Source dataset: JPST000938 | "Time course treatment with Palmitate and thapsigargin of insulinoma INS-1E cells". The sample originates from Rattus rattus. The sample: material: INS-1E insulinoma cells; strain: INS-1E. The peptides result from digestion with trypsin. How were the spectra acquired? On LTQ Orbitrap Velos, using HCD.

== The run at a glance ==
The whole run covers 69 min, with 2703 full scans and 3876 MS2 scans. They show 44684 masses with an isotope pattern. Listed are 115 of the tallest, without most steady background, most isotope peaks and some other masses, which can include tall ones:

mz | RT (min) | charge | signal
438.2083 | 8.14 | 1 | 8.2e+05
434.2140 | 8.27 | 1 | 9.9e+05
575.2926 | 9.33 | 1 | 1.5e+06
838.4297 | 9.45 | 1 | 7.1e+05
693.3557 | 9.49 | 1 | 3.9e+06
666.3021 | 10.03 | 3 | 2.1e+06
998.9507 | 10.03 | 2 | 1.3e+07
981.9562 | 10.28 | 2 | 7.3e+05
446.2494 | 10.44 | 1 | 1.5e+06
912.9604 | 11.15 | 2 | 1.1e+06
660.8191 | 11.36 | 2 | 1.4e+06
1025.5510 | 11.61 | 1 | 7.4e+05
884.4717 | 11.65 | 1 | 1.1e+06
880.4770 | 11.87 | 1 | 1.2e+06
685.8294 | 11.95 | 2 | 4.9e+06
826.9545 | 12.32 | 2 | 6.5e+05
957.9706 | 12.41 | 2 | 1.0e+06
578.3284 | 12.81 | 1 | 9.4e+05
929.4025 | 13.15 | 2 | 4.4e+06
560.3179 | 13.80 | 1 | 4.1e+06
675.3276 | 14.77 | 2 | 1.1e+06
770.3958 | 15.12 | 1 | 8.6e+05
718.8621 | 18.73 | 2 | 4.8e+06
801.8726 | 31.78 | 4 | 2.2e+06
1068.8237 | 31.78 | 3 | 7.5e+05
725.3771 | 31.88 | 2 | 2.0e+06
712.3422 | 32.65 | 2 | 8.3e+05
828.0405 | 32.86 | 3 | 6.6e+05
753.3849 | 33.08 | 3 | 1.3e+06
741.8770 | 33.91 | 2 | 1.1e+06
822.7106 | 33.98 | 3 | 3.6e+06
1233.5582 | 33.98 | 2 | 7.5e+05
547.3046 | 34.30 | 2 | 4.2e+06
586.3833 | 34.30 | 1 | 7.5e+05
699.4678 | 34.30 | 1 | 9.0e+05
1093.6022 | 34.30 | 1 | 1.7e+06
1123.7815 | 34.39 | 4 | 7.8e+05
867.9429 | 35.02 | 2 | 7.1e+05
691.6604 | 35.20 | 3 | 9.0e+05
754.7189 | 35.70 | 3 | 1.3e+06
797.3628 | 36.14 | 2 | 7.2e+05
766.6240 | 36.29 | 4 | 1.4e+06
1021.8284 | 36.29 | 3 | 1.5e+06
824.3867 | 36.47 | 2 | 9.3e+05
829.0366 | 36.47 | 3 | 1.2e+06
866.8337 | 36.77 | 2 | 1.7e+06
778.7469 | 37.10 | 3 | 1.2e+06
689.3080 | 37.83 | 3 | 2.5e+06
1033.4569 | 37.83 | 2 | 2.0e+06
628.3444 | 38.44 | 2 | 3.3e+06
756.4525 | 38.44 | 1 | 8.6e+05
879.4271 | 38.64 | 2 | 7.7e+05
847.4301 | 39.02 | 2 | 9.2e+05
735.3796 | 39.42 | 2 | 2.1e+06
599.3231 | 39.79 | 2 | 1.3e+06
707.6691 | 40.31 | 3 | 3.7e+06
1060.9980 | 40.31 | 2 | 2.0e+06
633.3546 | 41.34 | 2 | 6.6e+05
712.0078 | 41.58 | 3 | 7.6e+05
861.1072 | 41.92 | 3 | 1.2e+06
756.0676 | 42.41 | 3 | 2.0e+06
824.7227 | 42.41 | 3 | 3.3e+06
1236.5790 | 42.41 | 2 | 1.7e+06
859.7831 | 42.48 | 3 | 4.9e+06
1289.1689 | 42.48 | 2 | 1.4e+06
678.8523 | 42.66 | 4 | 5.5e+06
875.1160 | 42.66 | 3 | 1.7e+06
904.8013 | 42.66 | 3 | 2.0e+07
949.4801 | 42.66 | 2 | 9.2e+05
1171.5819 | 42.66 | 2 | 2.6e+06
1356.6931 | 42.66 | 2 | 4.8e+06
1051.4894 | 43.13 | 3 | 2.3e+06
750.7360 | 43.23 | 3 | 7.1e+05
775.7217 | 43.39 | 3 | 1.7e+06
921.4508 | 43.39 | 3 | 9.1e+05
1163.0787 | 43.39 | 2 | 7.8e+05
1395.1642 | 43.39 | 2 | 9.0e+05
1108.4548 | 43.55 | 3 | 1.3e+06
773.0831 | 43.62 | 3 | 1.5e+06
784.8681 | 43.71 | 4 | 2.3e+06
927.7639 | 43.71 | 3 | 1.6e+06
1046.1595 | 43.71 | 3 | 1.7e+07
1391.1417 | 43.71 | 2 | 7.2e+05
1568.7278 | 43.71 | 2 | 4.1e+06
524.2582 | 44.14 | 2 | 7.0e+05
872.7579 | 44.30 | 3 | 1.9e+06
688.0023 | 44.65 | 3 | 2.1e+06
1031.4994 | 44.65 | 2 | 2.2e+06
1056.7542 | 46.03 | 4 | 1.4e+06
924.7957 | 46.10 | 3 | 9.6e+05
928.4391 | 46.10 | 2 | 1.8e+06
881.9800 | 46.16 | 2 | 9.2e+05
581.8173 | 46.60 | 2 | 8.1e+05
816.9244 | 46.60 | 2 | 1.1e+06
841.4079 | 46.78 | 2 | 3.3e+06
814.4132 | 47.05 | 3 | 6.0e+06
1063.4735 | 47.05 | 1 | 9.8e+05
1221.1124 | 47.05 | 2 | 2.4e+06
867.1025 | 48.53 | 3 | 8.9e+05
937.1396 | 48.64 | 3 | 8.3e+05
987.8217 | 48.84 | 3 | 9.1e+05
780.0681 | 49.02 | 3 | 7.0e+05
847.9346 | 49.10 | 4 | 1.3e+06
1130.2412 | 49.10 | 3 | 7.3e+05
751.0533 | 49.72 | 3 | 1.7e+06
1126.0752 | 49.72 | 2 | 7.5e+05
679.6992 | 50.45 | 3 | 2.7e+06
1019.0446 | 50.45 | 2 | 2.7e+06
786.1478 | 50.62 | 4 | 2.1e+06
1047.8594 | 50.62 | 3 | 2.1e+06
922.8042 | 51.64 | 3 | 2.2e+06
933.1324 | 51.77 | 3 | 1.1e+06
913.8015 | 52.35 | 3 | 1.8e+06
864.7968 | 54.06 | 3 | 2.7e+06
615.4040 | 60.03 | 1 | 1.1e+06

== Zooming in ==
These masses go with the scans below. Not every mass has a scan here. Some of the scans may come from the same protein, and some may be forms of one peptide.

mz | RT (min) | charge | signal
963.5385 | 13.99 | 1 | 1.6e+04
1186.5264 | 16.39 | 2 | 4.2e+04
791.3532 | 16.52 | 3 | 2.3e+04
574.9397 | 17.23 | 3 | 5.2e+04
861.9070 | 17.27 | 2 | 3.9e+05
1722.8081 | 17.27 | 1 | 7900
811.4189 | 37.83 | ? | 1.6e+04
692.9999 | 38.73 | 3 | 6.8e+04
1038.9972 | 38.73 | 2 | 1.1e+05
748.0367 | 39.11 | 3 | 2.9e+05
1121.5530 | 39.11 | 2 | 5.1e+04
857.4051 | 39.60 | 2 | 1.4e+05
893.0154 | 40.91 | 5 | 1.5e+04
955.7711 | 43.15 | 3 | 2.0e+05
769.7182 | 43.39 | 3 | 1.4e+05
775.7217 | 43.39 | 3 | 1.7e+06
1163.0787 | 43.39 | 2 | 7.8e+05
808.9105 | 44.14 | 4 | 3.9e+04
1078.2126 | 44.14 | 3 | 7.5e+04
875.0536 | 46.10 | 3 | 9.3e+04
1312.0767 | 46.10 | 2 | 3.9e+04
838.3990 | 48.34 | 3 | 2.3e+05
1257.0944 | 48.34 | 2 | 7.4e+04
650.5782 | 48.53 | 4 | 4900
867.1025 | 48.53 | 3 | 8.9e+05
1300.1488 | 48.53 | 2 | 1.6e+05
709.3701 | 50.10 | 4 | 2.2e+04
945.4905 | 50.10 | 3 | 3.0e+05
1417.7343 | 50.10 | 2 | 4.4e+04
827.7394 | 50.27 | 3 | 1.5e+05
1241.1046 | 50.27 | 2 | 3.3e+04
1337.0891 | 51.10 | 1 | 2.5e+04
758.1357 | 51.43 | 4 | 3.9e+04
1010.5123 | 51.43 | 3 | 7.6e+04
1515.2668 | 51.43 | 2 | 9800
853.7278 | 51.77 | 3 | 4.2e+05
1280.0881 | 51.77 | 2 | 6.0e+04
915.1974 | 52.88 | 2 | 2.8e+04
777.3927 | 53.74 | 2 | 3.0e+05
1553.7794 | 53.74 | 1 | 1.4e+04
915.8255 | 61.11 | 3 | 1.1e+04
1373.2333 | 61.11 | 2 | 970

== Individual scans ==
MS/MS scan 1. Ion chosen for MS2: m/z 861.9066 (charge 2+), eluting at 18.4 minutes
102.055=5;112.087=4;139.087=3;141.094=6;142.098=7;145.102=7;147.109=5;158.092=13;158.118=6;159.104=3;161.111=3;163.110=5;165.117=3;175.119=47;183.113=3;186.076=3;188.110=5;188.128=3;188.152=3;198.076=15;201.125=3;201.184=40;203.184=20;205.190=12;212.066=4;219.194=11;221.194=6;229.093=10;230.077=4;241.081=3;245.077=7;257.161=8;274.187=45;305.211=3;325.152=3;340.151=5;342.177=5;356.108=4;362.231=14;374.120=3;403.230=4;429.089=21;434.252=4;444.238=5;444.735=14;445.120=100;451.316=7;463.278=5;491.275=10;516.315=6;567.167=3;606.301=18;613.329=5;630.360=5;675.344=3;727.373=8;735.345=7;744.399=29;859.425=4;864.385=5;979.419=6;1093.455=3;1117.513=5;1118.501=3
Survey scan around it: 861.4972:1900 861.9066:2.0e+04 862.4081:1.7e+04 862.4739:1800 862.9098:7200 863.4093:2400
Assignment: [+304.2054]-GEDEEDNNLEVR
Conf.: almost certain
Source protein: Dolichyl-diphosphooligosaccharide--protein glycosyltransferase subunit 1 (Rpn1, P07153, Rattus norvegicus)
Matched peaks: y1 = 175.119, y2 = 274.187, y3 = 403.230, y4 = 516.315, y5 = 630.360, y6 = 744.399, y7 = 859.425, y9 = 1117.513, b1 = 362.231, b2 = 491.275, b3 = 606.301, b4 = 735.345, b5 = 864.385, b6 = 979.419, b7 = 1093.455, y1-NH3 = 158.092, y2-NH3 = 257.161, y5-NH3 = 613.329, y6-NH3 = 727.373, a2 = 463.278, int. NNL = 342.177, int. EDE-H2O = 356.108, int. EDE = 374.120, imm(E) = 102.055, imm(R-NH3) = 112.087, tag ion = 305.211, y9 iso1 = 1118.501

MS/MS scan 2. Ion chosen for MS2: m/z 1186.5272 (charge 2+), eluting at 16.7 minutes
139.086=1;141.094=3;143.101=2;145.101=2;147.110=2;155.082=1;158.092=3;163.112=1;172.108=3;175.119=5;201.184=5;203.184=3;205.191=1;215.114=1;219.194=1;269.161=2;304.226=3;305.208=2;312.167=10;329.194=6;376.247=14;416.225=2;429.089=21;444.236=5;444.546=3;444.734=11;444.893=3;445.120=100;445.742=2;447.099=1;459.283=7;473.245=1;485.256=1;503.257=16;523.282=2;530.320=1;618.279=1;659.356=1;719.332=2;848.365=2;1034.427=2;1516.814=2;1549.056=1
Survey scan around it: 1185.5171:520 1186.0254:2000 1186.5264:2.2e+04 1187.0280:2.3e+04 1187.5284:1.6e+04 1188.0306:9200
Assignment: [+304.2054]-AM[+15.9949]AEEDNGSIGEETDSSPGR
Conf.: almost certain
Source protein: Stromal interaction molecule 1 (Stim1, P84903, Rattus norvegicus)
Matched peaks: y1 = 175.119, y3 = 329.194, y4 = 416.225, y5 = 503.257, y6 = 618.279, y7 = 719.332, y8 = 848.365, y10 = 1034.427, b1 = 376.247, b2 = 523.282, y1-NH3 = 158.092, y2-NH3 = 215.114, y3-NH3 = 312.167, y5-H2O = 485.256, b2-CH4SO = 459.283, b3-CH4SO = 530.320, b4-CH4SO = 659.356, tag ion = 305.208

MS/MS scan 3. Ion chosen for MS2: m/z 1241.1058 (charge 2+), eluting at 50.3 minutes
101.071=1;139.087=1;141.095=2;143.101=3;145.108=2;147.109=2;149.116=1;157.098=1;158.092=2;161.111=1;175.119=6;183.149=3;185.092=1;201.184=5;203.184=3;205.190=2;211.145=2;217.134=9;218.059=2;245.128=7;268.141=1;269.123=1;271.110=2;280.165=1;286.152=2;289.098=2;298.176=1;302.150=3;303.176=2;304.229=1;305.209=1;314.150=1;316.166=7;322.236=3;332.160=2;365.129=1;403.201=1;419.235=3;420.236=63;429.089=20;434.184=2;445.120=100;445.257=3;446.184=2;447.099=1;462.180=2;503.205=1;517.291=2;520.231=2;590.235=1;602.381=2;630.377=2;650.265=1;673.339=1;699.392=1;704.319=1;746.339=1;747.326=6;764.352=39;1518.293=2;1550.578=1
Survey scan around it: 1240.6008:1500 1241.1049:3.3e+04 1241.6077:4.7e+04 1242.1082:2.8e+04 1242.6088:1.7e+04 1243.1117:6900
Assignment: [+304.2054]-DPLSPFAVGGEDLDPFGC[+57.0215]QR
Conf.: highly likely
Source protein: Proteasome inhibitor PI31 subunit (Psmf1, Q5XIU5, Rattus norvegicus)
Matched peaks: y1 = 175.119, y2 = 303.176, y4 = 520.231, y6 = 764.352, b1 = 420.236, b2 = 517.291, b3 = 630.377, y1-NH3 = 158.092, y2-NH3 = 286.152, y3-NH3 = 446.184, y4-NH3 = 503.205, y5-NH3 = 650.265, y6-NH3 = 747.326, b4-H2O = 699.392, a3 = 602.381, int. PLS-H2O = 280.165, int. PLS = 298.176, int. PFG = 302.150, int. SPF-H2O = 314.150, int. PFA = 316.166, int. SPF = 332.160, int. FGC[+57.0215] = 365.129, int. SPFA = 403.201, int. PFGC[+57.0215] = 462.180, int. PFGC[+57.0215]Q = 590.235, imm(Q) = 101.071, tag ion = 305.209

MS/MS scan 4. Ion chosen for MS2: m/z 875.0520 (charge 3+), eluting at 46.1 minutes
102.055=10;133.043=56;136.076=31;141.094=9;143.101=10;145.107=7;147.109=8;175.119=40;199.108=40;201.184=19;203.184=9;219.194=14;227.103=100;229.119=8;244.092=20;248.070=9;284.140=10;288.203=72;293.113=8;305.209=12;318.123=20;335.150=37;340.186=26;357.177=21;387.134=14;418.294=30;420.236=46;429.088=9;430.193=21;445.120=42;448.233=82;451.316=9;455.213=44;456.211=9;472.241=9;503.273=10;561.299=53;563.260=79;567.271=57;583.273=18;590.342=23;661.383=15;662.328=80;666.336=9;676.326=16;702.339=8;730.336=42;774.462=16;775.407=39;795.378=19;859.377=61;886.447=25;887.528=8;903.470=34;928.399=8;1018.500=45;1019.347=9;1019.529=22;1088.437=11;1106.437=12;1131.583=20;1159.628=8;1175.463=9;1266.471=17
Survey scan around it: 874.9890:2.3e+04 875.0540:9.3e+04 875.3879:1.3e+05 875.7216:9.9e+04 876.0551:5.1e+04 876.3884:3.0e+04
Assignment: [+304.2054]-DM[+15.9949]YEC[+57.0215]SC[+57.0215]PELDQLVDIC[+57.0215]R
Conf.: almost certain
Source protein: N-acetylgalactosamine kinase (Galk2, Q5XIG6, Rattus norvegicus)
Matched peaks: y1 = 175.119, y2 = 335.150, y3 = 448.233, y4 = 563.260, y5 = 662.328, y6 = 775.407, y7 = 903.470, y8 = 1018.500, y9 = 1131.583, b1 = 420.236, b2 = 567.271, b3 = 730.336, b4 = 859.377, b6 = 1106.437, b7 = 1266.471, y2-NH3 = 318.123, y7-NH3 = 886.447, b2-CH4SO = 503.273, b3-CH4SO = 666.336, b4-CH4SO = 795.378, b6-H2O = 1088.437, a3 = 702.339, int. PE-CO = 199.108, int. PE = 227.103, int. LD = 229.119, int. DQ = 244.092, int. C[+57.0215]S = 248.070, int. YE = 293.113, int. PEL = 340.186, int. LDQ = 357.177, int. C[+57.0215]PE = 387.134, int. PELD = 455.213, int. PELDQ = 583.273, imm(E) = 102.055, imm(C(cam)) = 133.043, imm(Y) = 136.076, tag ion = 305.209, int. PELD iso1 = 456.211

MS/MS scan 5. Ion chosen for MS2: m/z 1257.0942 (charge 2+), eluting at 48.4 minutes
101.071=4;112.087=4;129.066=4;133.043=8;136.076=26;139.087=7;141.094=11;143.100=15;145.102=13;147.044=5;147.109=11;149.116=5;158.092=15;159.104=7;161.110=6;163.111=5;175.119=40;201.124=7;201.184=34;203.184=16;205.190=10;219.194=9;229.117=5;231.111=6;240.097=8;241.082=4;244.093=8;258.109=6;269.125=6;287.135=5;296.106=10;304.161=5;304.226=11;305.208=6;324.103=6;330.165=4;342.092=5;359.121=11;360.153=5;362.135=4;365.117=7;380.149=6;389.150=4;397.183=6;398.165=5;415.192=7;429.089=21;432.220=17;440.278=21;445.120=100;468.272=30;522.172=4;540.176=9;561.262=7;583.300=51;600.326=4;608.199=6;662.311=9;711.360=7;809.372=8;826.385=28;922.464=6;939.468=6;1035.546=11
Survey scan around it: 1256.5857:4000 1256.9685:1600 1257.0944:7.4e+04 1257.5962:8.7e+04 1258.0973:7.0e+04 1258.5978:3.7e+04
Assignment: [+304.2054]-YDQDLC[+57.0215]YTDILFTEQER
Conf.: almost certain
Source protein: 116 kDa U5 small nuclear ribonucleoprotein component (Eftud2, F1LM66, Rattus norvegicus)
Matched peaks: y1 = 175.119, y2 = 304.161, y3 = 432.220, y4 = 561.262, y5 = 662.311, y6 = 809.372, y7 = 922.464, y8 = 1035.546, b1 = 468.272, b2 = 583.300, b3 = 711.360, b4 = 826.385, b5 = 939.468, y1-NH3 = 158.092, y2-NH3 = 287.135, y3-NH3 = 415.192, a1 = 440.278, int. TDI = 330.165, int. DQD = 359.121, int. YTD-H2O = 362.135, int. YTD = 380.149, int. DLC[+57.0215] = 389.150, int. C[+57.0215]YTD = 540.176, imm(Q) = 101.071, imm(R-NH3) = 112.087, imm(C(cam)) = 133.043, imm(Y) = 136.076, tag ion = 305.208

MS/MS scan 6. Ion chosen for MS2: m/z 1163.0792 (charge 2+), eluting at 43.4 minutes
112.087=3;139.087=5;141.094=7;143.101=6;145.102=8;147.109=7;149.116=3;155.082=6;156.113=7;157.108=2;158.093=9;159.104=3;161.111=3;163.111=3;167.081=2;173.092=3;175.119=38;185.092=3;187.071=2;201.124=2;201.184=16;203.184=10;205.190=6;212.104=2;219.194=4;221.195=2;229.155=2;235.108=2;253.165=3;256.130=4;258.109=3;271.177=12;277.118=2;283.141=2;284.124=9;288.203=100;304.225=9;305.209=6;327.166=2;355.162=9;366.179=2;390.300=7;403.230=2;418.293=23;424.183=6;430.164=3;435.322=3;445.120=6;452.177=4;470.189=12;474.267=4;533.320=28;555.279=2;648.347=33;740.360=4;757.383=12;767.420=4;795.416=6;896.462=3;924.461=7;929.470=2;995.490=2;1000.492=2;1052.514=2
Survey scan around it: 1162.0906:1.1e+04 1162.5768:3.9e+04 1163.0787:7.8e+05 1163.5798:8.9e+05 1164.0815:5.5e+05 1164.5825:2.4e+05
Assignment: [+304.2054]-LDDFEAGATTAATPGEADLR
Conf.: almost certain
Source protein: FAS-associated death domain protein (Fadd, Q8R2E7, Rattus norvegicus)
Matched peaks: y1 = 175.119, y2 = 288.203, y3 = 403.230, y4 = 474.267, y7 = 757.383, y9 = 929.470, y10 = 1000.492, b1 = 418.293, b2 = 533.320, b3 = 648.347, b4 = 795.416, b5 = 924.461, b6 = 995.490, b7 = 1052.514, y1-H2O = 157.108, y1-NH3 = 158.093, y2-NH3 = 271.177, y7-NH3 = 740.360, a1 = 390.300, a4 = 767.420, a5 = 896.462, int. PG = 155.082, int. AT = 173.092, int. GE = 187.071, int. TPG = 256.130, int. EAG = 258.109, int. FE = 277.118, int. PGE = 284.124, int. ATPG = 327.166, int. PGEA = 355.162, int. PGEAD = 470.189, imm(R-NH3) = 112.087, tag ion = 305.209

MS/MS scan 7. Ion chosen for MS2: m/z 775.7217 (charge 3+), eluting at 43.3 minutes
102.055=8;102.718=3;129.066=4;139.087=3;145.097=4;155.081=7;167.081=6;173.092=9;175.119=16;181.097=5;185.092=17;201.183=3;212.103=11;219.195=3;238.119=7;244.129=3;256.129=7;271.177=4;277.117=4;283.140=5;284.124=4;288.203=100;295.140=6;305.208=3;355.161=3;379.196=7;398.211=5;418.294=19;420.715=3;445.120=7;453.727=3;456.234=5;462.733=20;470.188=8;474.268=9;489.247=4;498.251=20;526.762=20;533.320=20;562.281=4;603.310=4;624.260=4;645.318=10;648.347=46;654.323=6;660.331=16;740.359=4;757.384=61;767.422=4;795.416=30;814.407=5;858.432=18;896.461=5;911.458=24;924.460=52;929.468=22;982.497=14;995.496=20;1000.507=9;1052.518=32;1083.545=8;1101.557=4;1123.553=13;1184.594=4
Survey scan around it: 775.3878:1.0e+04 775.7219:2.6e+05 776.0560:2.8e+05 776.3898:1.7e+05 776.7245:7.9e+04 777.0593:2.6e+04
Same neutral mass as scan 6, at another charge and at about the same time. Recurring here: that scan's b6, b7, y1, y2, y4, y7, y9 and y10.
Assignment: [+304.2054]-LDDFEAGATTAATPGEADLR
Conf.: almost certain
Source protein: FAS-associated death domain protein (Fadd, Q8R2E7, Rattus norvegicus)
Matched peaks: y1 = 175.119, y2 = 288.203, y4 = 474.268, y5 = 603.310, y6 = 660.331, y7 = 757.384, y7++ = 379.196, y8 = 858.432, y9 = 929.468, y10 = 1000.507, y11 = 1101.557, b1 = 418.294, b2 = 533.320, b3 = 648.347, b4 = 795.416, b5 = 924.460, b6 = 995.496, b7 = 1052.518, b8 = 1123.553, y2-NH3 = 271.177, y7-NH3 = 740.359, y8-H2O++ = 420.715, y9-H2O = 911.458, y9-H2O++ = 456.234, y10-H2O = 982.497, y11-H2O = 1083.545, y12-H2O = 1184.594, a4 = 767.422, a5 = 896.461, int. AG = 129.066, int. AT-CO = 145.097, int. PG = 155.081, int. AT = 173.092, int. TPG-H2O = 238.119, int. TAA = 244.129, int. TPG = 256.129, int. FE = 277.117, int. PGE = 284.124, int. PGEA = 355.161, int. PGEAD = 470.188, imm(E) = 102.055, tag ion = 305.208

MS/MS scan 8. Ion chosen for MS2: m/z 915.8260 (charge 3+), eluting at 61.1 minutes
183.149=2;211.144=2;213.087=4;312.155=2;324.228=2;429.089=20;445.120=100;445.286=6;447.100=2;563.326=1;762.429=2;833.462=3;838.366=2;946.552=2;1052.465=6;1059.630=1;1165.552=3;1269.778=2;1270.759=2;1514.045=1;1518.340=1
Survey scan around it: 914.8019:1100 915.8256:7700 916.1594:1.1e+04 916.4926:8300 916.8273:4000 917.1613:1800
Assignment: [+304.2054]-SSDEDVDIPDVPLLLAQAFIQR
Conf.: highly likely
Source protein: DENN domain containing 3 (Dennd3, D4A2H4, Rattus norvegicus)
Matched peaks: y4 = 563.326, y6 = 762.429, y7 = 833.462, y8 = 946.552, y9 = 1059.630, y11 = 1269.778, b5 = 838.366, b7 = 1052.465, b8 = 1165.552

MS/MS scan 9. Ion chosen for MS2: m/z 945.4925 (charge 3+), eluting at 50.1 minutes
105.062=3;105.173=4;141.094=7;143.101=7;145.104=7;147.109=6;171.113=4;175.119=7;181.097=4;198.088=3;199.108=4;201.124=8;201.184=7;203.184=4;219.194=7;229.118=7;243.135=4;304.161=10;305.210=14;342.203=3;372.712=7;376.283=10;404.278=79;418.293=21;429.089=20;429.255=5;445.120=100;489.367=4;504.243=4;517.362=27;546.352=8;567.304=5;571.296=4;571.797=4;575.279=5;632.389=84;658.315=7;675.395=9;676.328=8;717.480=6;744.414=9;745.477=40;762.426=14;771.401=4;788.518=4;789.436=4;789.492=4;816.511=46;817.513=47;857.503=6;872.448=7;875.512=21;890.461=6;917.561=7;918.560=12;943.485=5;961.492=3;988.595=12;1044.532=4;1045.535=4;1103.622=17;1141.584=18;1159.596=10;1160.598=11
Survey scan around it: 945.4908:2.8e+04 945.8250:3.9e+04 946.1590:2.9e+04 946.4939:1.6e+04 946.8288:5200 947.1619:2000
Assignment: [+304.2054]-IQESLIDLEGSADPTATLTAAEER
Conf.: almost certain
Source protein: Syndetin (Vps50, F1LSG8, Rattus norvegicus)
Matched peaks: y1 = 175.119, y2 = 304.161, y4 = 504.243, y5 = 575.279, y6 = 676.328, y8 = 890.461, y9 = 961.492, y11 = 1159.596, b1 = 418.293, b2 = 546.352, b3 = 675.395, b4 = 762.426, b5 = 875.512, b6 = 988.595, b7 = 1103.622, y6-H2O = 658.315, y7-H2O = 771.401, y8-H2O = 872.448, y9-H2O = 943.485, y10-H2O = 1044.532, y11-H2O = 1141.584, y11-H2O++ = 571.296, y11-NH3++ = 571.797, b4-H2O = 744.414, b5-H2O = 857.503, int. LID = 342.203, tag ion = 305.210, y10-H2O iso1 = 1045.535, y11 iso1 = 1160.598

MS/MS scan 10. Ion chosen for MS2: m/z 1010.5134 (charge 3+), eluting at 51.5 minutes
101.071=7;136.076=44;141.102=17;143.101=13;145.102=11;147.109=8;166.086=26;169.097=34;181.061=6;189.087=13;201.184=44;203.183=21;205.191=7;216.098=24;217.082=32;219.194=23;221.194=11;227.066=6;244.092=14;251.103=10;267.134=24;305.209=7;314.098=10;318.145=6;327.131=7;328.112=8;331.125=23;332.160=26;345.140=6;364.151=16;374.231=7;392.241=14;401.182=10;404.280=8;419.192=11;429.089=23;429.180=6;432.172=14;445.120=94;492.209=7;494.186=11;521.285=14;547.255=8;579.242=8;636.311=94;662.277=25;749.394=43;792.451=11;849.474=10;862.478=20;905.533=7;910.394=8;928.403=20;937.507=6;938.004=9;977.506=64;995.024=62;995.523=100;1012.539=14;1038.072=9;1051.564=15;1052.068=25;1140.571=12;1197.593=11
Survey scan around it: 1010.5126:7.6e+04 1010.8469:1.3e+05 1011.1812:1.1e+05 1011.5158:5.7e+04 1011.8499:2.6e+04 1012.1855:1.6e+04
Assignment: [+304.2054]-SEDILDYGPFK[+304.2054]DIPAYSQDTF
Conf.: almost certain
Source protein: Dolichyl-diphosphooligosaccharide--protein glycosyltransferase subunit 1 (Rpn1, P07153, Rattus norvegicus)
Matched peaks: y1 = 166.086, y2 = 267.134, y8 = 928.403, b1 = 392.241, b2 = 521.285, b3 = 636.311, b4 = 749.394, b5 = 862.478, b6 = 977.506, b7 = 1140.571, b8 = 1197.593, b11++ = 937.507, b12++ = 995.024, b13++ = 1051.564, y3-H2O = 364.151, y4-H2O = 492.209, y5-H2O = 579.242, y8-H2O = 910.394, int. YGP = 318.145, int. QDT-H2O = 327.131, int. SQD = 331.125, int. PAY = 332.160, int. QDT = 345.140, int. PAYS = 419.192, int. SQDT = 432.172, int. YSQD = 494.186, int. PAYSQ = 547.255, int. PAYSQD = 662.277, int. PFK[+304.2054]D = 792.451, int. PFK[+304.2054]DI = 905.533, imm(Q) = 101.071, imm(Y) = 136.076, tag ion = 305.209, b11++ iso1 = 938.004, b12++ iso1 = 995.523, b13++ iso1 = 1052.068

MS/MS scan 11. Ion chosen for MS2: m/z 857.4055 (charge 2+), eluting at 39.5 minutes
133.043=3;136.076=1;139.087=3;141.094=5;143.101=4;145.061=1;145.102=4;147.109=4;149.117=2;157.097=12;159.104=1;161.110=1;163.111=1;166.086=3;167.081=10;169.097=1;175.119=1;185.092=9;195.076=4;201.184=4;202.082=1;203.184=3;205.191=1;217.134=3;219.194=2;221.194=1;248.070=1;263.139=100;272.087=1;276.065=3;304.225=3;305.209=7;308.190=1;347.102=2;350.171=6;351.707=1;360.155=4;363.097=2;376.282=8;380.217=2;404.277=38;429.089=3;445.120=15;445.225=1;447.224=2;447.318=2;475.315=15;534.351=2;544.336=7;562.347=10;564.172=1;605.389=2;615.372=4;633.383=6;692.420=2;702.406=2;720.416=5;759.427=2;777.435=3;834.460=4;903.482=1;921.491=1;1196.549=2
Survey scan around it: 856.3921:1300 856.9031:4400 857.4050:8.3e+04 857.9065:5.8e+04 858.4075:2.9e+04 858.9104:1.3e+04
Assignment: [+304.2054]-VASASGGSC[+57.0215]DAPSPF
Conf.: almost certain
Source protein: Drebrin (Dbn1, Q07266, Rattus norvegicus)
Matched peaks: y1 = 166.086, y2 = 263.139, y3 = 350.171, y4 = 447.224, b1 = 404.277, b2 = 475.315, b3 = 562.347, b4 = 633.383, b5 = 720.416, b6 = 777.435, b7 = 834.460, b8 = 921.491, b10 = 1196.549, b3-H2O = 544.336, b4-H2O = 615.372, b5-H2O = 702.406, b6-H2O = 759.427, b8-H2O = 903.482, a1 = 376.282, a2 = 447.318, a3 = 534.351, a4 = 605.389, a5 = 692.420, int. SG = 145.061, int. PS-CO = 157.097, int. PS-H2O = 167.081, int. AP = 169.097, int. PS = 185.092, int. SGG = 202.082, int. SC[+57.0215] = 248.070, int. C[+57.0215]D = 276.065, int. C[+57.0215]DA = 347.102, int. SC[+57.0215]D = 363.097, imm(C(cam)) = 133.043, tag ion = 305.209

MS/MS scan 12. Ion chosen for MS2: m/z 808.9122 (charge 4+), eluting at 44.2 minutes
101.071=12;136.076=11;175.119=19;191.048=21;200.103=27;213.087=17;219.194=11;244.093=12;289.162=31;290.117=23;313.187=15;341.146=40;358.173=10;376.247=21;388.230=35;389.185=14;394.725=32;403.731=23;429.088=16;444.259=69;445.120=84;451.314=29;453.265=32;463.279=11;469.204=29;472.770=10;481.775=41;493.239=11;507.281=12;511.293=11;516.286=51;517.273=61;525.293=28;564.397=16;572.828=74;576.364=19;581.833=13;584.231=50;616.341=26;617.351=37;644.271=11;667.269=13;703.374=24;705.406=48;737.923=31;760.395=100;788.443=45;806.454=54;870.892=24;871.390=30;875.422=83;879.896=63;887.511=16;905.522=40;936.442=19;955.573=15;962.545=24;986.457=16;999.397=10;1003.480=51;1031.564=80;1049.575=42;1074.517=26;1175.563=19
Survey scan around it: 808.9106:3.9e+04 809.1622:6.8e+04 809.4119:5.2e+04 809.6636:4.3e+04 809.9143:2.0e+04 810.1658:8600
Assignment: [+304.2054]-ASLETVGSLAQLPDQQDTAQDGSVEVNR
Conf.: almost certain
Source protein: Golgin A3 (Golga3, D3ZLD5, Rattus norvegicus)
Matched peaks: y1 = 175.119, y2 = 289.162, y3 = 388.230, y4 = 517.273, y5 = 616.341, y6 = 703.374, y7 = 760.395, y8 = 875.422, y9 = 1003.480, y10 = 1074.517, y11 = 1175.563, y16++ = 879.896, y17++ = 936.442, b1 = 376.247, b2 = 463.279, b3 = 576.364, b4 = 705.406, b5 = 806.454, b6 = 905.522, b7 = 962.545, b8 = 1049.575, y9-NH3 = 986.457, y9-H2O++ = 493.239, y16-H2O++ = 870.892, y16-NH3++ = 871.390, b5-H2O = 788.443, b6-H2O = 887.511, b8-H2O = 1031.564, int. AQ = 200.103, int. PD = 213.087, int. DQ = 244.093, int. LAQ = 313.187, int. PDQ = 341.146, int. PDQQ = 469.204, int. PDQQD = 584.231, imm(Q) = 101.071

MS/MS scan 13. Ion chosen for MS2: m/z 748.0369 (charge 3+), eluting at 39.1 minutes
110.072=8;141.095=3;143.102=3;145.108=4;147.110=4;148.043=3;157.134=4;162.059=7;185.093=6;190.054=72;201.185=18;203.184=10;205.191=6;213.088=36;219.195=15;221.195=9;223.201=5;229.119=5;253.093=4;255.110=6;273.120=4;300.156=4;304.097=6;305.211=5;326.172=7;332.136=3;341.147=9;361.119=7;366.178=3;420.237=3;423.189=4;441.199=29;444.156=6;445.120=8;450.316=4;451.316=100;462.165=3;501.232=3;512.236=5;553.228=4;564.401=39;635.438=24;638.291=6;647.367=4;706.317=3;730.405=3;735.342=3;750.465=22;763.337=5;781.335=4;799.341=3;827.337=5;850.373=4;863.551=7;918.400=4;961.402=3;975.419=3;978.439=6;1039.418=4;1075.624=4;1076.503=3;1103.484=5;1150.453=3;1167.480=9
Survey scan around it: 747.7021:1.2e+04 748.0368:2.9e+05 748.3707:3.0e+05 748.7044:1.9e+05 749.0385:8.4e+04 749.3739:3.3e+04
Assignment: [+42.0106]-M[+15.9949]NGTLDHPDQPDLDAIK[+304.2054]
Conf.: almost certain
Source protein: CUGBP Elav-like family member 1 (Celf1, Q4QQT3, Rattus norvegicus)
Matched peaks: y1 = 451.316, y2 = 564.401, y3 = 635.438, y4 = 750.465, y5 = 863.551, y7 = 1075.624, b1 = 190.054, b2 = 304.097, b3 = 361.119, b4 = 462.165, b7 = 827.337, b9 = 1039.418, b10 = 1167.480, b4-H2O = 444.156, b7-CH4SO = 763.337, b9-CH4SO = 975.419, b10-CH4SO = 1103.484, b10-NH3 = 1150.453, a1 = 162.059, a7 = 799.341, int. PD-CO = 185.093, int. PD = 213.088, int. LD = 229.119, int. DH = 253.093, int. NGT-H2O = 255.110, int. NGT = 273.120, int. LDA = 300.156, int. PDL = 326.172, int. PDQ = 341.147, int. LDH = 366.178, int. PDLD = 441.199, int. PDLDA = 512.236, int. PDQPD = 553.228, imm(H) = 110.072, tag ion = 305.211

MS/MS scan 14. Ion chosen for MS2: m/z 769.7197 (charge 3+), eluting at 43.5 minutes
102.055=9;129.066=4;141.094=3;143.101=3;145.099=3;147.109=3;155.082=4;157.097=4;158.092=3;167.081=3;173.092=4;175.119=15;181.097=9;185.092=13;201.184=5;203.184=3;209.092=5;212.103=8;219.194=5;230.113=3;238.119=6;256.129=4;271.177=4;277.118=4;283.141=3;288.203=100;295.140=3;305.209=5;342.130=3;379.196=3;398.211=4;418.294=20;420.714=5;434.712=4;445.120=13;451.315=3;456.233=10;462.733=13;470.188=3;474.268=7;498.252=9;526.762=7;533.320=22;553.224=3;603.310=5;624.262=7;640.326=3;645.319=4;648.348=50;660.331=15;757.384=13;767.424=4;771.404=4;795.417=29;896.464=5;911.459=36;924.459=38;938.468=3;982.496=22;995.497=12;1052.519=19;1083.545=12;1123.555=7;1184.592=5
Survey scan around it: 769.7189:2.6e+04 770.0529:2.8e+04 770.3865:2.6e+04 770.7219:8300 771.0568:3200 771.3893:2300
Against scan 7, this peptide measures about 18.01 Da lighter. Shared peaks include that scan's b8, y1, y2, y4, y5, y6, y7 and y7++. Moved by the same mass: that scan's y9 to 911.459, y10 to 982.496, y11 to 1083.545.
Assignment: [+304.2054]-LDDFEAGATTAAT[-18.0106]PGEADLR
Conf.: highly likely
Source protein: FAS-associated death domain protein (Fadd, Q8R2E7, Rattus norvegicus)
Matched peaks: y1 = 175.119, y2 = 288.203, y4 = 474.268, y5 = 603.310, y6 = 660.331, y7 = 757.384, y7++ = 379.196, y8++ = 420.714, y9 = 911.459, y9++ = 456.233, y10 = 982.496, y11 = 1083.545, y12 = 1184.592, b1 = 418.294, b2 = 533.320, b3 = 648.348, b4 = 795.417, b5 = 924.459, b6 = 995.497, b7 = 1052.519, b8 = 1123.555, y1-NH3 = 158.092, y2-NH3 = 271.177, a4 = 767.424, a5 = 896.464, int. AG = 129.066, int. AT-CO = 145.099, int. AT[-18.0106] = 155.082, int. AT = 173.092, int. T[-18.0106]P = 181.097, int. GAT-H2O = 212.103, int. GAT = 230.113, int. T[-18.0106]PG = 238.119, int. FE = 277.118, int. PGEAD = 470.188, imm(E) = 102.055, tag ion = 305.209

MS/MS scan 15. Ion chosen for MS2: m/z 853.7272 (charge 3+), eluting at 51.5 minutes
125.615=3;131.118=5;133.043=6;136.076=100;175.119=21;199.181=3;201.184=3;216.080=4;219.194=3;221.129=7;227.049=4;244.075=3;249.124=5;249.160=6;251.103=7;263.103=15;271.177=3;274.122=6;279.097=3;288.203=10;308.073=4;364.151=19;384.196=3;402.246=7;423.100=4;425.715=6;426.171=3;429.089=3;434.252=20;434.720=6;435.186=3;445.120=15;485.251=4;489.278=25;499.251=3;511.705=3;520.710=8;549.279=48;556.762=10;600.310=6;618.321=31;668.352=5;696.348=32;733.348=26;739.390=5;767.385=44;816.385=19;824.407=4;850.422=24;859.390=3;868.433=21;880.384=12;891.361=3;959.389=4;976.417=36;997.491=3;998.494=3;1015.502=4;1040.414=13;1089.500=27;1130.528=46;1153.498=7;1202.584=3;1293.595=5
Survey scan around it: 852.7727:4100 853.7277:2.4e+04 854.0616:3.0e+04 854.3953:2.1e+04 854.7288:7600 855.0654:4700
Assignment: [+304.2054]-EDFATFDYILC[+57.0215]M[+15.9949]DESNLR
Conf.: almost certain
Source protein: Low molecular weight phosphotyrosine protein phosphatase (Acp1, P41498, Rattus norvegicus)
Matched peaks: y1 = 175.119, y2 = 288.203, y3 = 402.246, y4 = 489.278, y5 = 618.321, y6 = 733.348, y7 = 880.384, y8 = 1040.414, y8++ = 520.710, y9 = 1153.498, b1 = 434.252, b2 = 549.279, b3 = 696.348, b4 = 767.385, b5 = 868.433, b6 = 1015.502, b7 = 1130.528, b8 = 1293.595, y2-NH3 = 271.177, y5-H2O = 600.310, y7-CH4SO = 816.385, y8-CH4SO = 976.417, y8-H2O++ = 511.705, y9-CH4SO = 1089.500, y10-CH4SO = 1202.584, b5-H2O = 850.422, b6-H2O = 997.491, a3 = 668.352, a4 = 739.390, int. TF-CO = 221.129, int. TF = 249.124, int. DY-CO = 251.103, int. DF = 263.103, int. LC[+57.0215] = 274.122, int. DY = 279.097, int. C[+57.0215]M[+15.9949] = 308.073, int. TFD = 364.151, int. C[+57.0215]M[+15.9949]D = 423.100, int. FDY = 426.171, int. DFAT = 435.186, imm(C(cam)) = 133.043, imm(Y) = 136.076, b6-H2O iso1 = 998.494

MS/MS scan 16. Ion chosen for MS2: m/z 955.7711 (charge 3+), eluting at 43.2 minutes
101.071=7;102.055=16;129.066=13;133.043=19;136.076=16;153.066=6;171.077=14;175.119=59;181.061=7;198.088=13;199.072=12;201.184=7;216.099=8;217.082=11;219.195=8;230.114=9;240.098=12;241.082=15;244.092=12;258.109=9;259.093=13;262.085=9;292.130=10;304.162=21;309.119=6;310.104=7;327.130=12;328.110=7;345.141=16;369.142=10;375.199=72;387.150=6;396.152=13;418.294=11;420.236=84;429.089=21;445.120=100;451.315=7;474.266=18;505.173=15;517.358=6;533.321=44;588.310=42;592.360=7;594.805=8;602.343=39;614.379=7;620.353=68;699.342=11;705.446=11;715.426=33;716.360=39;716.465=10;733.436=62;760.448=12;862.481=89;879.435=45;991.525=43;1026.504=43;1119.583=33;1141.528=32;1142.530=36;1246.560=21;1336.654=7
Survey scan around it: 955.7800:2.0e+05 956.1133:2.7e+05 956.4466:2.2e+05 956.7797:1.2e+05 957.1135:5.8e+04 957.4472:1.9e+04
Assignment: [+304.2054]-DLSIEEQSEC[+57.0215]TQDFYQNVAER
Conf.: highly likely
Source protein: RAB guanine nucleotide exchange factor 1 (Rabgef1, A0A8I6ABA8, Rattus norvegicus)
Matched peaks: y1 = 175.119, y2 = 304.162, y3 = 375.199, y4 = 474.266, y5 = 588.310, y6 = 716.360, y7 = 879.435, y8 = 1026.504, y9 = 1141.528, b1 = 420.236, b2 = 533.321, b3 = 620.353, b4 = 733.436, b5 = 862.481, b6 = 991.525, b7 = 1119.583, y6-NH3 = 699.342, b3-H2O = 602.343, b4-H2O = 715.426, a3 = 592.360, a4 = 705.446, int. QS-H2O = 198.088, int. SE-H2O = 199.072, int. QS = 216.099, int. SE = 217.082, int. TQ = 230.114, int. EQ-H2O = 240.098, int. EE-H2O = 241.082, int. QD = 244.092, int. EQ = 258.109, int. EE = 259.093, int. C[+57.0215]T = 262.085, int. YQ = 292.130, int. EQS-H2O = 327.130, int. EQS = 345.141, int. EEQ-H2O = 369.142, int. EEQ = 387.150, int. QSEC[+57.0215] = 505.173, imm(Q) = 101.071, imm(E) = 102.055, imm(C(cam)) = 133.043, imm(Y) = 136.076, y9 iso1 = 1142.530

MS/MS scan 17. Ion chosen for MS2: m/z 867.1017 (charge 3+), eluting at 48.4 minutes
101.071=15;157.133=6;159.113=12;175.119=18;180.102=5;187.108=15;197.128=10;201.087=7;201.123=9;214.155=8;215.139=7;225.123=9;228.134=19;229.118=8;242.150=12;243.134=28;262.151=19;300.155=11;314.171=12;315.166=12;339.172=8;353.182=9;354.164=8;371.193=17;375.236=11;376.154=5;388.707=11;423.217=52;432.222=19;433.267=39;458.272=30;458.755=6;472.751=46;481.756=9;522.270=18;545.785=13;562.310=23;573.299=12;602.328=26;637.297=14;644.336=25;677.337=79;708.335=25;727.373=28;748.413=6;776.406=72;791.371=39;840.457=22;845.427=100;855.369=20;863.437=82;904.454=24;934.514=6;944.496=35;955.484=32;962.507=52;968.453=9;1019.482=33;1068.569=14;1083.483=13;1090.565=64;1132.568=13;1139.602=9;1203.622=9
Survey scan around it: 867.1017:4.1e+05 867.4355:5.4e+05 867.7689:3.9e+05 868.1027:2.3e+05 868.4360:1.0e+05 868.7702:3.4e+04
Assignment: [+304.2054]-QEDVSVQLEALDIM[+15.9949]ADM[+15.9949]LSR
Conf.: almost certain
Source protein: Cullin-associated NEDD8-dissociated protein 1 (Cand1, P97536, Rattus norvegicus)
Matched peaks: y1 = 175.119, y2 = 262.151, y3 = 375.236, y4 = 522.270, y5 = 637.297, y6 = 708.335, y7 = 855.369, y8 = 968.453, y9 = 1083.483, y18++ = 1019.482, b1 = 433.267, b2 = 562.310, b3 = 677.337, b4 = 776.406, b5 = 863.437, b6 = 962.507, b7 = 1090.565, y4-CH4SO = 458.272, y5-CH4SO = 573.299, y6-CH4SO = 644.336, y7-CH4SO = 791.371, y8-CH4SO = 904.454, y10-CH4SO = 1132.568, b5-H2O = 845.427, b6-H2O = 944.496, a4 = 748.413, a6 = 934.514, int. VS-CO = 159.113, int. VS = 187.108, int. EA = 201.087, int. LS = 201.123, int. QL-CO = 214.155, int. LE-CO = 215.139, int. LE-H2O = 225.123, int. VQ = 228.134, int. LD = 229.118, int. QL = 242.150, int. LE = 243.134, int. ALD = 300.155, int. LEA = 314.171, int. SVQ = 315.166, int. QLE-H2O = 353.182, int. QLE = 371.193, int. DIM[+15.9949] = 376.154, imm(Q) = 101.071

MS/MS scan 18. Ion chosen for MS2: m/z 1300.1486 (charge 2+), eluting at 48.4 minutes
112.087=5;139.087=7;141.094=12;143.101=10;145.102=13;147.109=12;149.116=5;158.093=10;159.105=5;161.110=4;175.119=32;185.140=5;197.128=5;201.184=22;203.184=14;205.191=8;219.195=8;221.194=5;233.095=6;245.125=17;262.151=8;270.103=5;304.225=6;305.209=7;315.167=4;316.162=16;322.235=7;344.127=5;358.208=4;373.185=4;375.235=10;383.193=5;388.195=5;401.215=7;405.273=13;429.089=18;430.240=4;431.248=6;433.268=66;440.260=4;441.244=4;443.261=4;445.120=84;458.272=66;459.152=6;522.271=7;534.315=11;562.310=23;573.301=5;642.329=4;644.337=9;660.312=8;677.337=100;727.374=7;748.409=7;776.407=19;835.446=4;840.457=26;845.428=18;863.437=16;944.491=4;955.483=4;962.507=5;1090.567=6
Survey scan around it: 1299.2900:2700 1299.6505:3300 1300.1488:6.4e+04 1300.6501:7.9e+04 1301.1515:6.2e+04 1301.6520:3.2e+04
Same neutral mass as scan 17, at another charge and at about the same time. The peaks in common include scan 17's b4, b5, b6, b7, y1, y2, y3 and y4.
Assignment: [+304.2054]-QEDVSVQLEALDIM[+15.9949]ADM[+15.9949]LSR
Conf.: almost certain
Source protein: Cullin-associated NEDD8-dissociated protein 1 (Cand1, P97536, Rattus norvegicus)
Matched peaks: y1 = 175.119, y2 = 262.151, y3 = 375.235, y4 = 522.271, b1 = 433.268, b2 = 562.310, b3 = 677.337, b4 = 776.407, b5 = 863.437, b6 = 962.507, b7 = 1090.567, y1-NH3 = 158.093, y2-NH3 = 245.125, y3-NH3 = 358.208, y4-CH4SO = 458.272, y5-CH4SO = 573.301, y6-CH4SO = 644.337, b3-NH3 = 660.312, b5-H2O = 845.428, b6-H2O = 944.491, a1 = 405.273, a2 = 534.315, a4 = 748.409, a5 = 835.446, int. SVQ = 315.167, imm(R-NH3) = 112.087, tag ion = 305.209

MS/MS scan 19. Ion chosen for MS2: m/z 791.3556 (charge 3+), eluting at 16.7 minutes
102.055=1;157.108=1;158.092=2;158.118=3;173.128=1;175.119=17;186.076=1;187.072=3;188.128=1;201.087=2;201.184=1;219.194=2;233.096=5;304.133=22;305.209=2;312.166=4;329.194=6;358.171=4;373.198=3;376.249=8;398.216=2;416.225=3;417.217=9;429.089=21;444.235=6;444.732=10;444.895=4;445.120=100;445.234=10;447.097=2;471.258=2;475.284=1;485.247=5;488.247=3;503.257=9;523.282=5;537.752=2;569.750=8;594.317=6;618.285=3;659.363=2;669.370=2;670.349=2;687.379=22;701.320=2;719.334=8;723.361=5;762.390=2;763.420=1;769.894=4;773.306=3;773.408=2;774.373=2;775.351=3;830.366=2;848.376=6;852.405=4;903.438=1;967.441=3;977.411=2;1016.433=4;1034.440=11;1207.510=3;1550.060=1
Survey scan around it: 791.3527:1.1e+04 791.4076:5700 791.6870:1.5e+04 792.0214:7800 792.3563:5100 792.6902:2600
The same neutral mass as scan 2, in a different charge state and at about the same time. The peaks in common include scan 2's y1, y3, y4, y5, y6, y7, y8 and y10.
Assignment: [+304.2054]-AM[+15.9949]AEEDNGSIGEETDSSPGR
Conf.: almost certain
Source protein: Stromal interaction molecule 1 (Stim1, P84903, Rattus norvegicus)
Matched peaks: y1 = 175.119, y3 = 329.194, y4 = 416.225, y5 = 503.257, y6 = 618.285, y7 = 719.334, y8 = 848.376, y9 = 977.411, y10 = 1034.440, b1 = 376.249, b2 = 523.282, b3 = 594.317, b4 = 723.361, b5 = 852.405, b6 = 967.441, y1-H2O = 157.108, y1-NH3 = 158.092, y3-NH3 = 312.166, y4-H2O = 398.216, y5-H2O = 485.247, y7-H2O = 701.320, y8-H2O = 830.366, y10-H2O = 1016.433, b4-CH4SO = 659.363, b6-CH4SO = 903.438, b9-H2O = 1207.510, imm(E) = 102.055, tag ion = 305.209

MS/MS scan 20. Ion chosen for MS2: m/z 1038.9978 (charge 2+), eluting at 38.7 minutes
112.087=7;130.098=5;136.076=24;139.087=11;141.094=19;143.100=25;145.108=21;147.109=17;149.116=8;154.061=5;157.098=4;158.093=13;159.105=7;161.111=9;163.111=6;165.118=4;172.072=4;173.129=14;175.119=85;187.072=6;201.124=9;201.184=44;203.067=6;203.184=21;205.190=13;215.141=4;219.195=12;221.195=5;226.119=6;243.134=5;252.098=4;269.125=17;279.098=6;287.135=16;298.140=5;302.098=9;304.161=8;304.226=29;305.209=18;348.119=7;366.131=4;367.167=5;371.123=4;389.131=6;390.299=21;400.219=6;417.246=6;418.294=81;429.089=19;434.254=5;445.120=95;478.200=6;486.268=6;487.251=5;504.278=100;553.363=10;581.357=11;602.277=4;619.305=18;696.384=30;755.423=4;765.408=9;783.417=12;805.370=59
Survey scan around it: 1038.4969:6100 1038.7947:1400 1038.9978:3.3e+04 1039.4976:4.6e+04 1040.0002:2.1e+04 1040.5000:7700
Assignment: [+304.2054]-LYDSVSSTDGEDSLER
Conf.: almost certain
Source protein: Neurabin-1 (Ppp1r9a, O35867, Rattus norvegicus)
Matched peaks: y1 = 175.119, y2 = 304.161, y3 = 417.246, y4 = 504.278, y5 = 619.305, y7 = 805.370, b1 = 418.294, b2 = 581.357, b3 = 696.384, b4 = 783.417, y1-NH3 = 158.093, y2-NH3 = 287.135, y3-NH3 = 400.219, y4-H2O = 486.268, y4-NH3 = 487.251, y5-NH3 = 602.277, b4-H2O = 765.408, a1 = 390.299, a2 = 553.363, a4 = 755.423, int. SL-CO = 173.129, int. GE = 187.072, int. SL = 201.124, int. DS = 203.067, int. LE-CO = 215.141, int. LE = 243.134, int. YD = 279.098, int. DGE = 302.098, int. YDS-H2O = 348.119, int. YDS = 366.131, int. GEDS = 389.131, imm(R-NH3) = 112.087, imm(Y) = 136.076, tag ion = 305.209

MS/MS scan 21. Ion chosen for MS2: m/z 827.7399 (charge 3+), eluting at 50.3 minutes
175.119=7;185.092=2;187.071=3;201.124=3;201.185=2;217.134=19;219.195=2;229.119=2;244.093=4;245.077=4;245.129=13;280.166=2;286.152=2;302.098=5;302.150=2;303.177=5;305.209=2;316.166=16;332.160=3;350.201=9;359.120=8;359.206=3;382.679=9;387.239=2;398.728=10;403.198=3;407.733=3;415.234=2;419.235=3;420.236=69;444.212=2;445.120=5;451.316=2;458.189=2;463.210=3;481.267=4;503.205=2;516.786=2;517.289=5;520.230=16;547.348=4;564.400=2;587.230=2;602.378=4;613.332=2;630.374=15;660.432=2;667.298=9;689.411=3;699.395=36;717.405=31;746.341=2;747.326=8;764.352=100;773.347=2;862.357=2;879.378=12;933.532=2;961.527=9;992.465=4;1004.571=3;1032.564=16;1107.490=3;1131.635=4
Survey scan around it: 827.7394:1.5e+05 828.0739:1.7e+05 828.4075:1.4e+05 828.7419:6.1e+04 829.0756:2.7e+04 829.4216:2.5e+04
The same neutral mass as scan 3, at another charge and at about the same time. Shared peaks include that scan's b1, b2, b3, y1, y2, y4 and y6.
Assignment: [+304.2054]-DPLSPFAVGGEDLDPFGC[+57.0215]QR
Conf.: almost certain
Source protein: Proteasome inhibitor PI31 subunit (Psmf1, Q5XIU5, Rattus norvegicus)
Matched peaks: y1 = 175.119, y2 = 303.177, y3 = 463.210, y4 = 520.230, y5 = 667.298, y6 = 764.352, y6++ = 382.679, y7 = 879.378, y8 = 992.465, y9 = 1107.490, b1 = 420.236, b2 = 517.289, b3 = 630.374, b4 = 717.405, b6 = 961.527, b7 = 1032.564, b8 = 1131.635, y2-NH3 = 286.152, y4-NH3 = 503.205, y6-NH3 = 747.326, y7-NH3 = 862.357, b4-H2O = 699.395, a3 = 602.378, a4 = 689.411, a6 = 933.532, a7 = 1004.571, int. SP = 185.092, int. GE = 187.071, int. LS = 201.124, int. PF-CO = 217.134, int. DL = 229.119, int. GGE = 244.093, int. ED = 245.077, int. PF = 245.129, int. GED = 302.098, int. PFG = 302.150, int. PFA = 316.166, int. SPF = 332.160, int. GGED = 359.120, int. SPFA = 403.198, int. PFAV = 415.234, int. PLSPFA = 613.332, tag ion = 305.209

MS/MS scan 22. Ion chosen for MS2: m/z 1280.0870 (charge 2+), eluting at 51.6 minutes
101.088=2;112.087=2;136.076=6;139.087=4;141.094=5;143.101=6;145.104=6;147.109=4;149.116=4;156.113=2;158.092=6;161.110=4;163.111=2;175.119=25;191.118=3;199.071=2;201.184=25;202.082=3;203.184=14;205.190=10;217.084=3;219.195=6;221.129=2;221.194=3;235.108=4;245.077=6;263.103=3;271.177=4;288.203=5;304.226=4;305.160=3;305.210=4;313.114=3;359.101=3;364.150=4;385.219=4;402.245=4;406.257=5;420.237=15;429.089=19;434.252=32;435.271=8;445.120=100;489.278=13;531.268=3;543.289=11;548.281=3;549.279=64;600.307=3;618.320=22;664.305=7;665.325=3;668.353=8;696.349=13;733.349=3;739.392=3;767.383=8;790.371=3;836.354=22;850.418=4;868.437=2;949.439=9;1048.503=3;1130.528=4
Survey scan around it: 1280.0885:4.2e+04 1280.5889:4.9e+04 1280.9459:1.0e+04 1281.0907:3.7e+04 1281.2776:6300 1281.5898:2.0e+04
Same neutral mass as scan 15, at another charge and at about the same time. The peaks in common include scan 15's b5, b7, y1, y2, y3, y4, y5 and y6.
Assignment: [+304.2054]-EDFATFDYILC[+57.0215]M[+15.9949]DESNLR
Conf.: almost certain
Source protein: Low molecular weight phosphotyrosine protein phosphatase (Acp1, P41498, Rattus norvegicus)
Matched peaks: y1 = 175.119, y2 = 288.203, y3 = 402.245, y4 = 489.278, y5 = 618.320, y6 = 733.349, b1 = 434.252, b2 = 549.279, b3 = 696.349, b4 = 767.383, b5 = 868.437, b7 = 1130.528, y1-NH3 = 158.092, y2-NH3 = 271.177, y3-NH3 = 385.219, y5-H2O = 600.307, b2-H2O = 531.268, b5-H2O = 850.418, a1 = 406.257, a3 = 668.353, a4 = 739.392, int. ES-H2O = 199.071, int. SN = 202.082, int. ES = 217.084, int. DF-CO = 235.108, int. DE = 245.077, int. DF = 263.103, int. TFD = 364.150, imm(R-NH3) = 112.087, imm(Y) = 136.076, tag ion = 305.210

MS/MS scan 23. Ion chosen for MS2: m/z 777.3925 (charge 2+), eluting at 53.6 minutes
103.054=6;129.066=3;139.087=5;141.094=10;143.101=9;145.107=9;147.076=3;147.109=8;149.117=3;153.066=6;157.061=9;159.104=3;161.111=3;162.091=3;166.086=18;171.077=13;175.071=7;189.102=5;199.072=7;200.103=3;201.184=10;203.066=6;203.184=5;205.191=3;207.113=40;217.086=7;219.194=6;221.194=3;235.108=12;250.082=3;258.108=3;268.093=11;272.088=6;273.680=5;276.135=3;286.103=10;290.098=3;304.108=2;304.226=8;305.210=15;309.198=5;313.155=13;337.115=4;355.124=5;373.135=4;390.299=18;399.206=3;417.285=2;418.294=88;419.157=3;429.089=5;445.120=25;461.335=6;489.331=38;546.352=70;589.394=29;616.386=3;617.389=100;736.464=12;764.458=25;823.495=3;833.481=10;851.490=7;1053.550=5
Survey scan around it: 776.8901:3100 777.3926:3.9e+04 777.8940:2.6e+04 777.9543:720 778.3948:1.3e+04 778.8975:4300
Assignment: [+304.2054]-LAGAFSSDTSFF
Conf.: almost certain
Source protein: Rab3 GTPase-activating protein catalytic subunit (Fragments) (Rab3gap1, P69735, Rattus norvegicus)
Matched peaks: y1 = 166.086, y2 = 313.155, b1 = 418.294, b2 = 489.331, b3 = 546.352, b4 = 617.389, b5 = 764.458, b6 = 851.490, b8 = 1053.550, b6-H2O = 833.481, a1 = 390.299, a2 = 461.335, a4 = 589.394, a5 = 736.464, a6 = 823.495, int. AG = 129.066, int. SS-CO = 147.076, int. SS-H2O = 157.061, int. SS = 175.071, int. AGA = 200.103, int. SD = 203.066, int. FS-CO = 207.113, int. FS = 235.108, int. SSD-H2O = 272.088, int. GAF = 276.135, int. SDT-H2O = 286.103, int. SSD = 290.098, int. SDT = 304.108, tag ion = 305.210

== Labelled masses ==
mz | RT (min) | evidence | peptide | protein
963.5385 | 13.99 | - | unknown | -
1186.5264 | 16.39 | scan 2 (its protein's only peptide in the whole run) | [+304.2054]-AM[+15.9949]AEEDNGSIGEETDSSPGR | Stim1 (rests on one peptide)
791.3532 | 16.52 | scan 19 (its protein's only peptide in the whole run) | [+304.2054]-AM[+15.9949]AEEDNGSIGEETDSSPGR | Stim1 (rests on one peptide)
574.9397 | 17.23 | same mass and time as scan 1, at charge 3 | [+304.2054]-GEDEEDNNLEVR | Rpn1
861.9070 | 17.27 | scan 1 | [+304.2054]-GEDEEDNNLEVR | Rpn1
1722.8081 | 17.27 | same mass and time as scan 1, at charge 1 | [+304.2054]-GEDEEDNNLEVR | Rpn1
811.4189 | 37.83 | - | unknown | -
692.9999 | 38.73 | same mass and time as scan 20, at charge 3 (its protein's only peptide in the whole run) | [+304.2054]-LYDSVSSTDGEDSLER | Ppp1r9a (rests on one peptide)
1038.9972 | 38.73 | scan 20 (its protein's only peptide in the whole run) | [+304.2054]-LYDSVSSTDGEDSLER | Ppp1r9a (rests on one peptide)
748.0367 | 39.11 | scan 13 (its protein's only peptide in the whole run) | [+42.0106]-M[+15.9949]NGTLDHPDQPDLDAIK[+304.2054] | Celf1 (rests on one peptide)
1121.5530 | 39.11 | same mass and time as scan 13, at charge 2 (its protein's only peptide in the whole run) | [+42.0106]-M[+15.9949]NGTLDHPDQPDLDAIK[+304.2054] | Celf1 (rests on one peptide)
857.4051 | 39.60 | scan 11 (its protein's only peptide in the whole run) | [+304.2054]-VASASGGSC[+57.0215]DAPSPF | Dbn1 (rests on one peptide)
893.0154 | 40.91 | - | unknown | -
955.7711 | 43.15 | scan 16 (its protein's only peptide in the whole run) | [+304.2054]-DLSIEEQSEC[+57.0215]TQDFYQNVAER | Rabgef1 (rests on one peptide)
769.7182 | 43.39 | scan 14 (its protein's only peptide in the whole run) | [+304.2054]-LDDFEAGATTAAT[-18.0106]PGEADLR | Fadd (rests on one peptide)
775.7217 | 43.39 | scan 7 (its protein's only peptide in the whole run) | [+304.2054]-LDDFEAGATTAATPGEADLR | Fadd (rests on one peptide)
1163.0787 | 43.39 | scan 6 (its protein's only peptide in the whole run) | [+304.2054]-LDDFEAGATTAATPGEADLR | Fadd (rests on one peptide)
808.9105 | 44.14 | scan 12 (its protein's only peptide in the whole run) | [+304.2054]-ASLETVGSLAQLPDQQDTAQDGSVEVNR | Golga3 (rests on one peptide)
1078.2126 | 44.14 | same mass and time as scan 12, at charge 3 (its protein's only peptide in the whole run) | [+304.2054]-ASLETVGSLAQLPDQQDTAQDGSVEVNR | Golga3 (rests on one peptide)
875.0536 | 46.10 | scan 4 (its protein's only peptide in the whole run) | [+304.2054]-DM[+15.9949]YEC[+57.0215]SC[+57.0215]PELDQLVDIC[+57.0215]R | Galk2 (rests on one peptide)
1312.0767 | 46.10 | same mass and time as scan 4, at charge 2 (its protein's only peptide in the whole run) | [+304.2054]-DM[+15.9949]YEC[+57.0215]SC[+57.0215]PELDQLVDIC[+57.0215]R | Galk2 (rests on one peptide)
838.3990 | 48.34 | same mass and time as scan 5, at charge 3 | [+304.2054]-YDQDLC[+57.0215]YTDILFTEQER | Eftud2
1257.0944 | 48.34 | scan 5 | [+304.2054]-YDQDLC[+57.0215]YTDILFTEQER | Eftud2
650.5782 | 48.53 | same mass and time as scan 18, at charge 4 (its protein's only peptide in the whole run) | [+304.2054]-QEDVSVQLEALDIM[+15.9949]ADM[+15.9949]LSR | Cand1 (rests on one peptide)
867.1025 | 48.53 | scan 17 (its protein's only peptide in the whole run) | [+304.2054]-QEDVSVQLEALDIM[+15.9949]ADM[+15.9949]LSR | Cand1 (rests on one peptide)
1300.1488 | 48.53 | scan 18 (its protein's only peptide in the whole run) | [+304.2054]-QEDVSVQLEALDIM[+15.9949]ADM[+15.9949]LSR | Cand1 (rests on one peptide)
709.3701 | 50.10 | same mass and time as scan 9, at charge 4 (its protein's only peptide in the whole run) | [+304.2054]-IQESLIDLEGSADPTATLTAAEER | Vps50 (rests on one peptide)
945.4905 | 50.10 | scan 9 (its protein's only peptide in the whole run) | [+304.2054]-IQESLIDLEGSADPTATLTAAEER | Vps50 (rests on one peptide)
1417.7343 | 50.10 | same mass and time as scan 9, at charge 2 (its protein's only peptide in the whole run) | [+304.2054]-IQESLIDLEGSADPTATLTAAEER | Vps50 (rests on one peptide)
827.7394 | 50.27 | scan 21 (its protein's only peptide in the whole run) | [+304.2054]-DPLSPFAVGGEDLDPFGC[+57.0215]QR | Psmf1 (rests on one peptide)
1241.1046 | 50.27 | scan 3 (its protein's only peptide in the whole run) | [+304.2054]-DPLSPFAVGGEDLDPFGC[+57.0215]QR | Psmf1 (rests on one peptide)
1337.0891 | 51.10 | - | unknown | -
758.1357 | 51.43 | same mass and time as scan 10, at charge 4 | [+304.2054]-SEDILDYGPFK[+304.2054]DIPAYSQDTF | Rpn1
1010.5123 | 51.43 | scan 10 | [+304.2054]-SEDILDYGPFK[+304.2054]DIPAYSQDTF | Rpn1
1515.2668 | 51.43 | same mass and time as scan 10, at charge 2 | [+304.2054]-SEDILDYGPFK[+304.2054]DIPAYSQDTF | Rpn1
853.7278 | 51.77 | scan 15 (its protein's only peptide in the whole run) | [+304.2054]-EDFATFDYILC[+57.0215]M[+15.9949]DESNLR | Acp1 (rests on one peptide)
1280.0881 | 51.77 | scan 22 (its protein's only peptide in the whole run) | [+304.2054]-EDFATFDYILC[+57.0215]M[+15.9949]DESNLR | Acp1 (rests on one peptide)
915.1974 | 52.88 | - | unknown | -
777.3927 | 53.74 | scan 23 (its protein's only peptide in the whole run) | [+304.2054]-LAGAFSSDTSFF | Rab3gap1 (rests on one peptide)
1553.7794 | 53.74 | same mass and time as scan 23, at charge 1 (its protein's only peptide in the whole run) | [+304.2054]-LAGAFSSDTSFF | Rab3gap1 (rests on one peptide)
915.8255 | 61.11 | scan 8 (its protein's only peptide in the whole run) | [+304.2054]-SSDEDVDIPDVPLLLAQAFIQR | Dennd3 (rests on one peptide)
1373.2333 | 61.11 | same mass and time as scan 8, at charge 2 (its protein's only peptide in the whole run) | [+304.2054]-SSDEDVDIPDVPLLLAQAFIQR | Dennd3 (rests on one peptide)

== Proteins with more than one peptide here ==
- Scans 1 and 10: 2 peptides of Dolichyl-diphosphooligosaccharide--protein glycosyltransferase subunit 1 (Rpn1, P07153, Rattus norvegicus). These scans cover residues 88-99 and 192-212 of its 605 residues.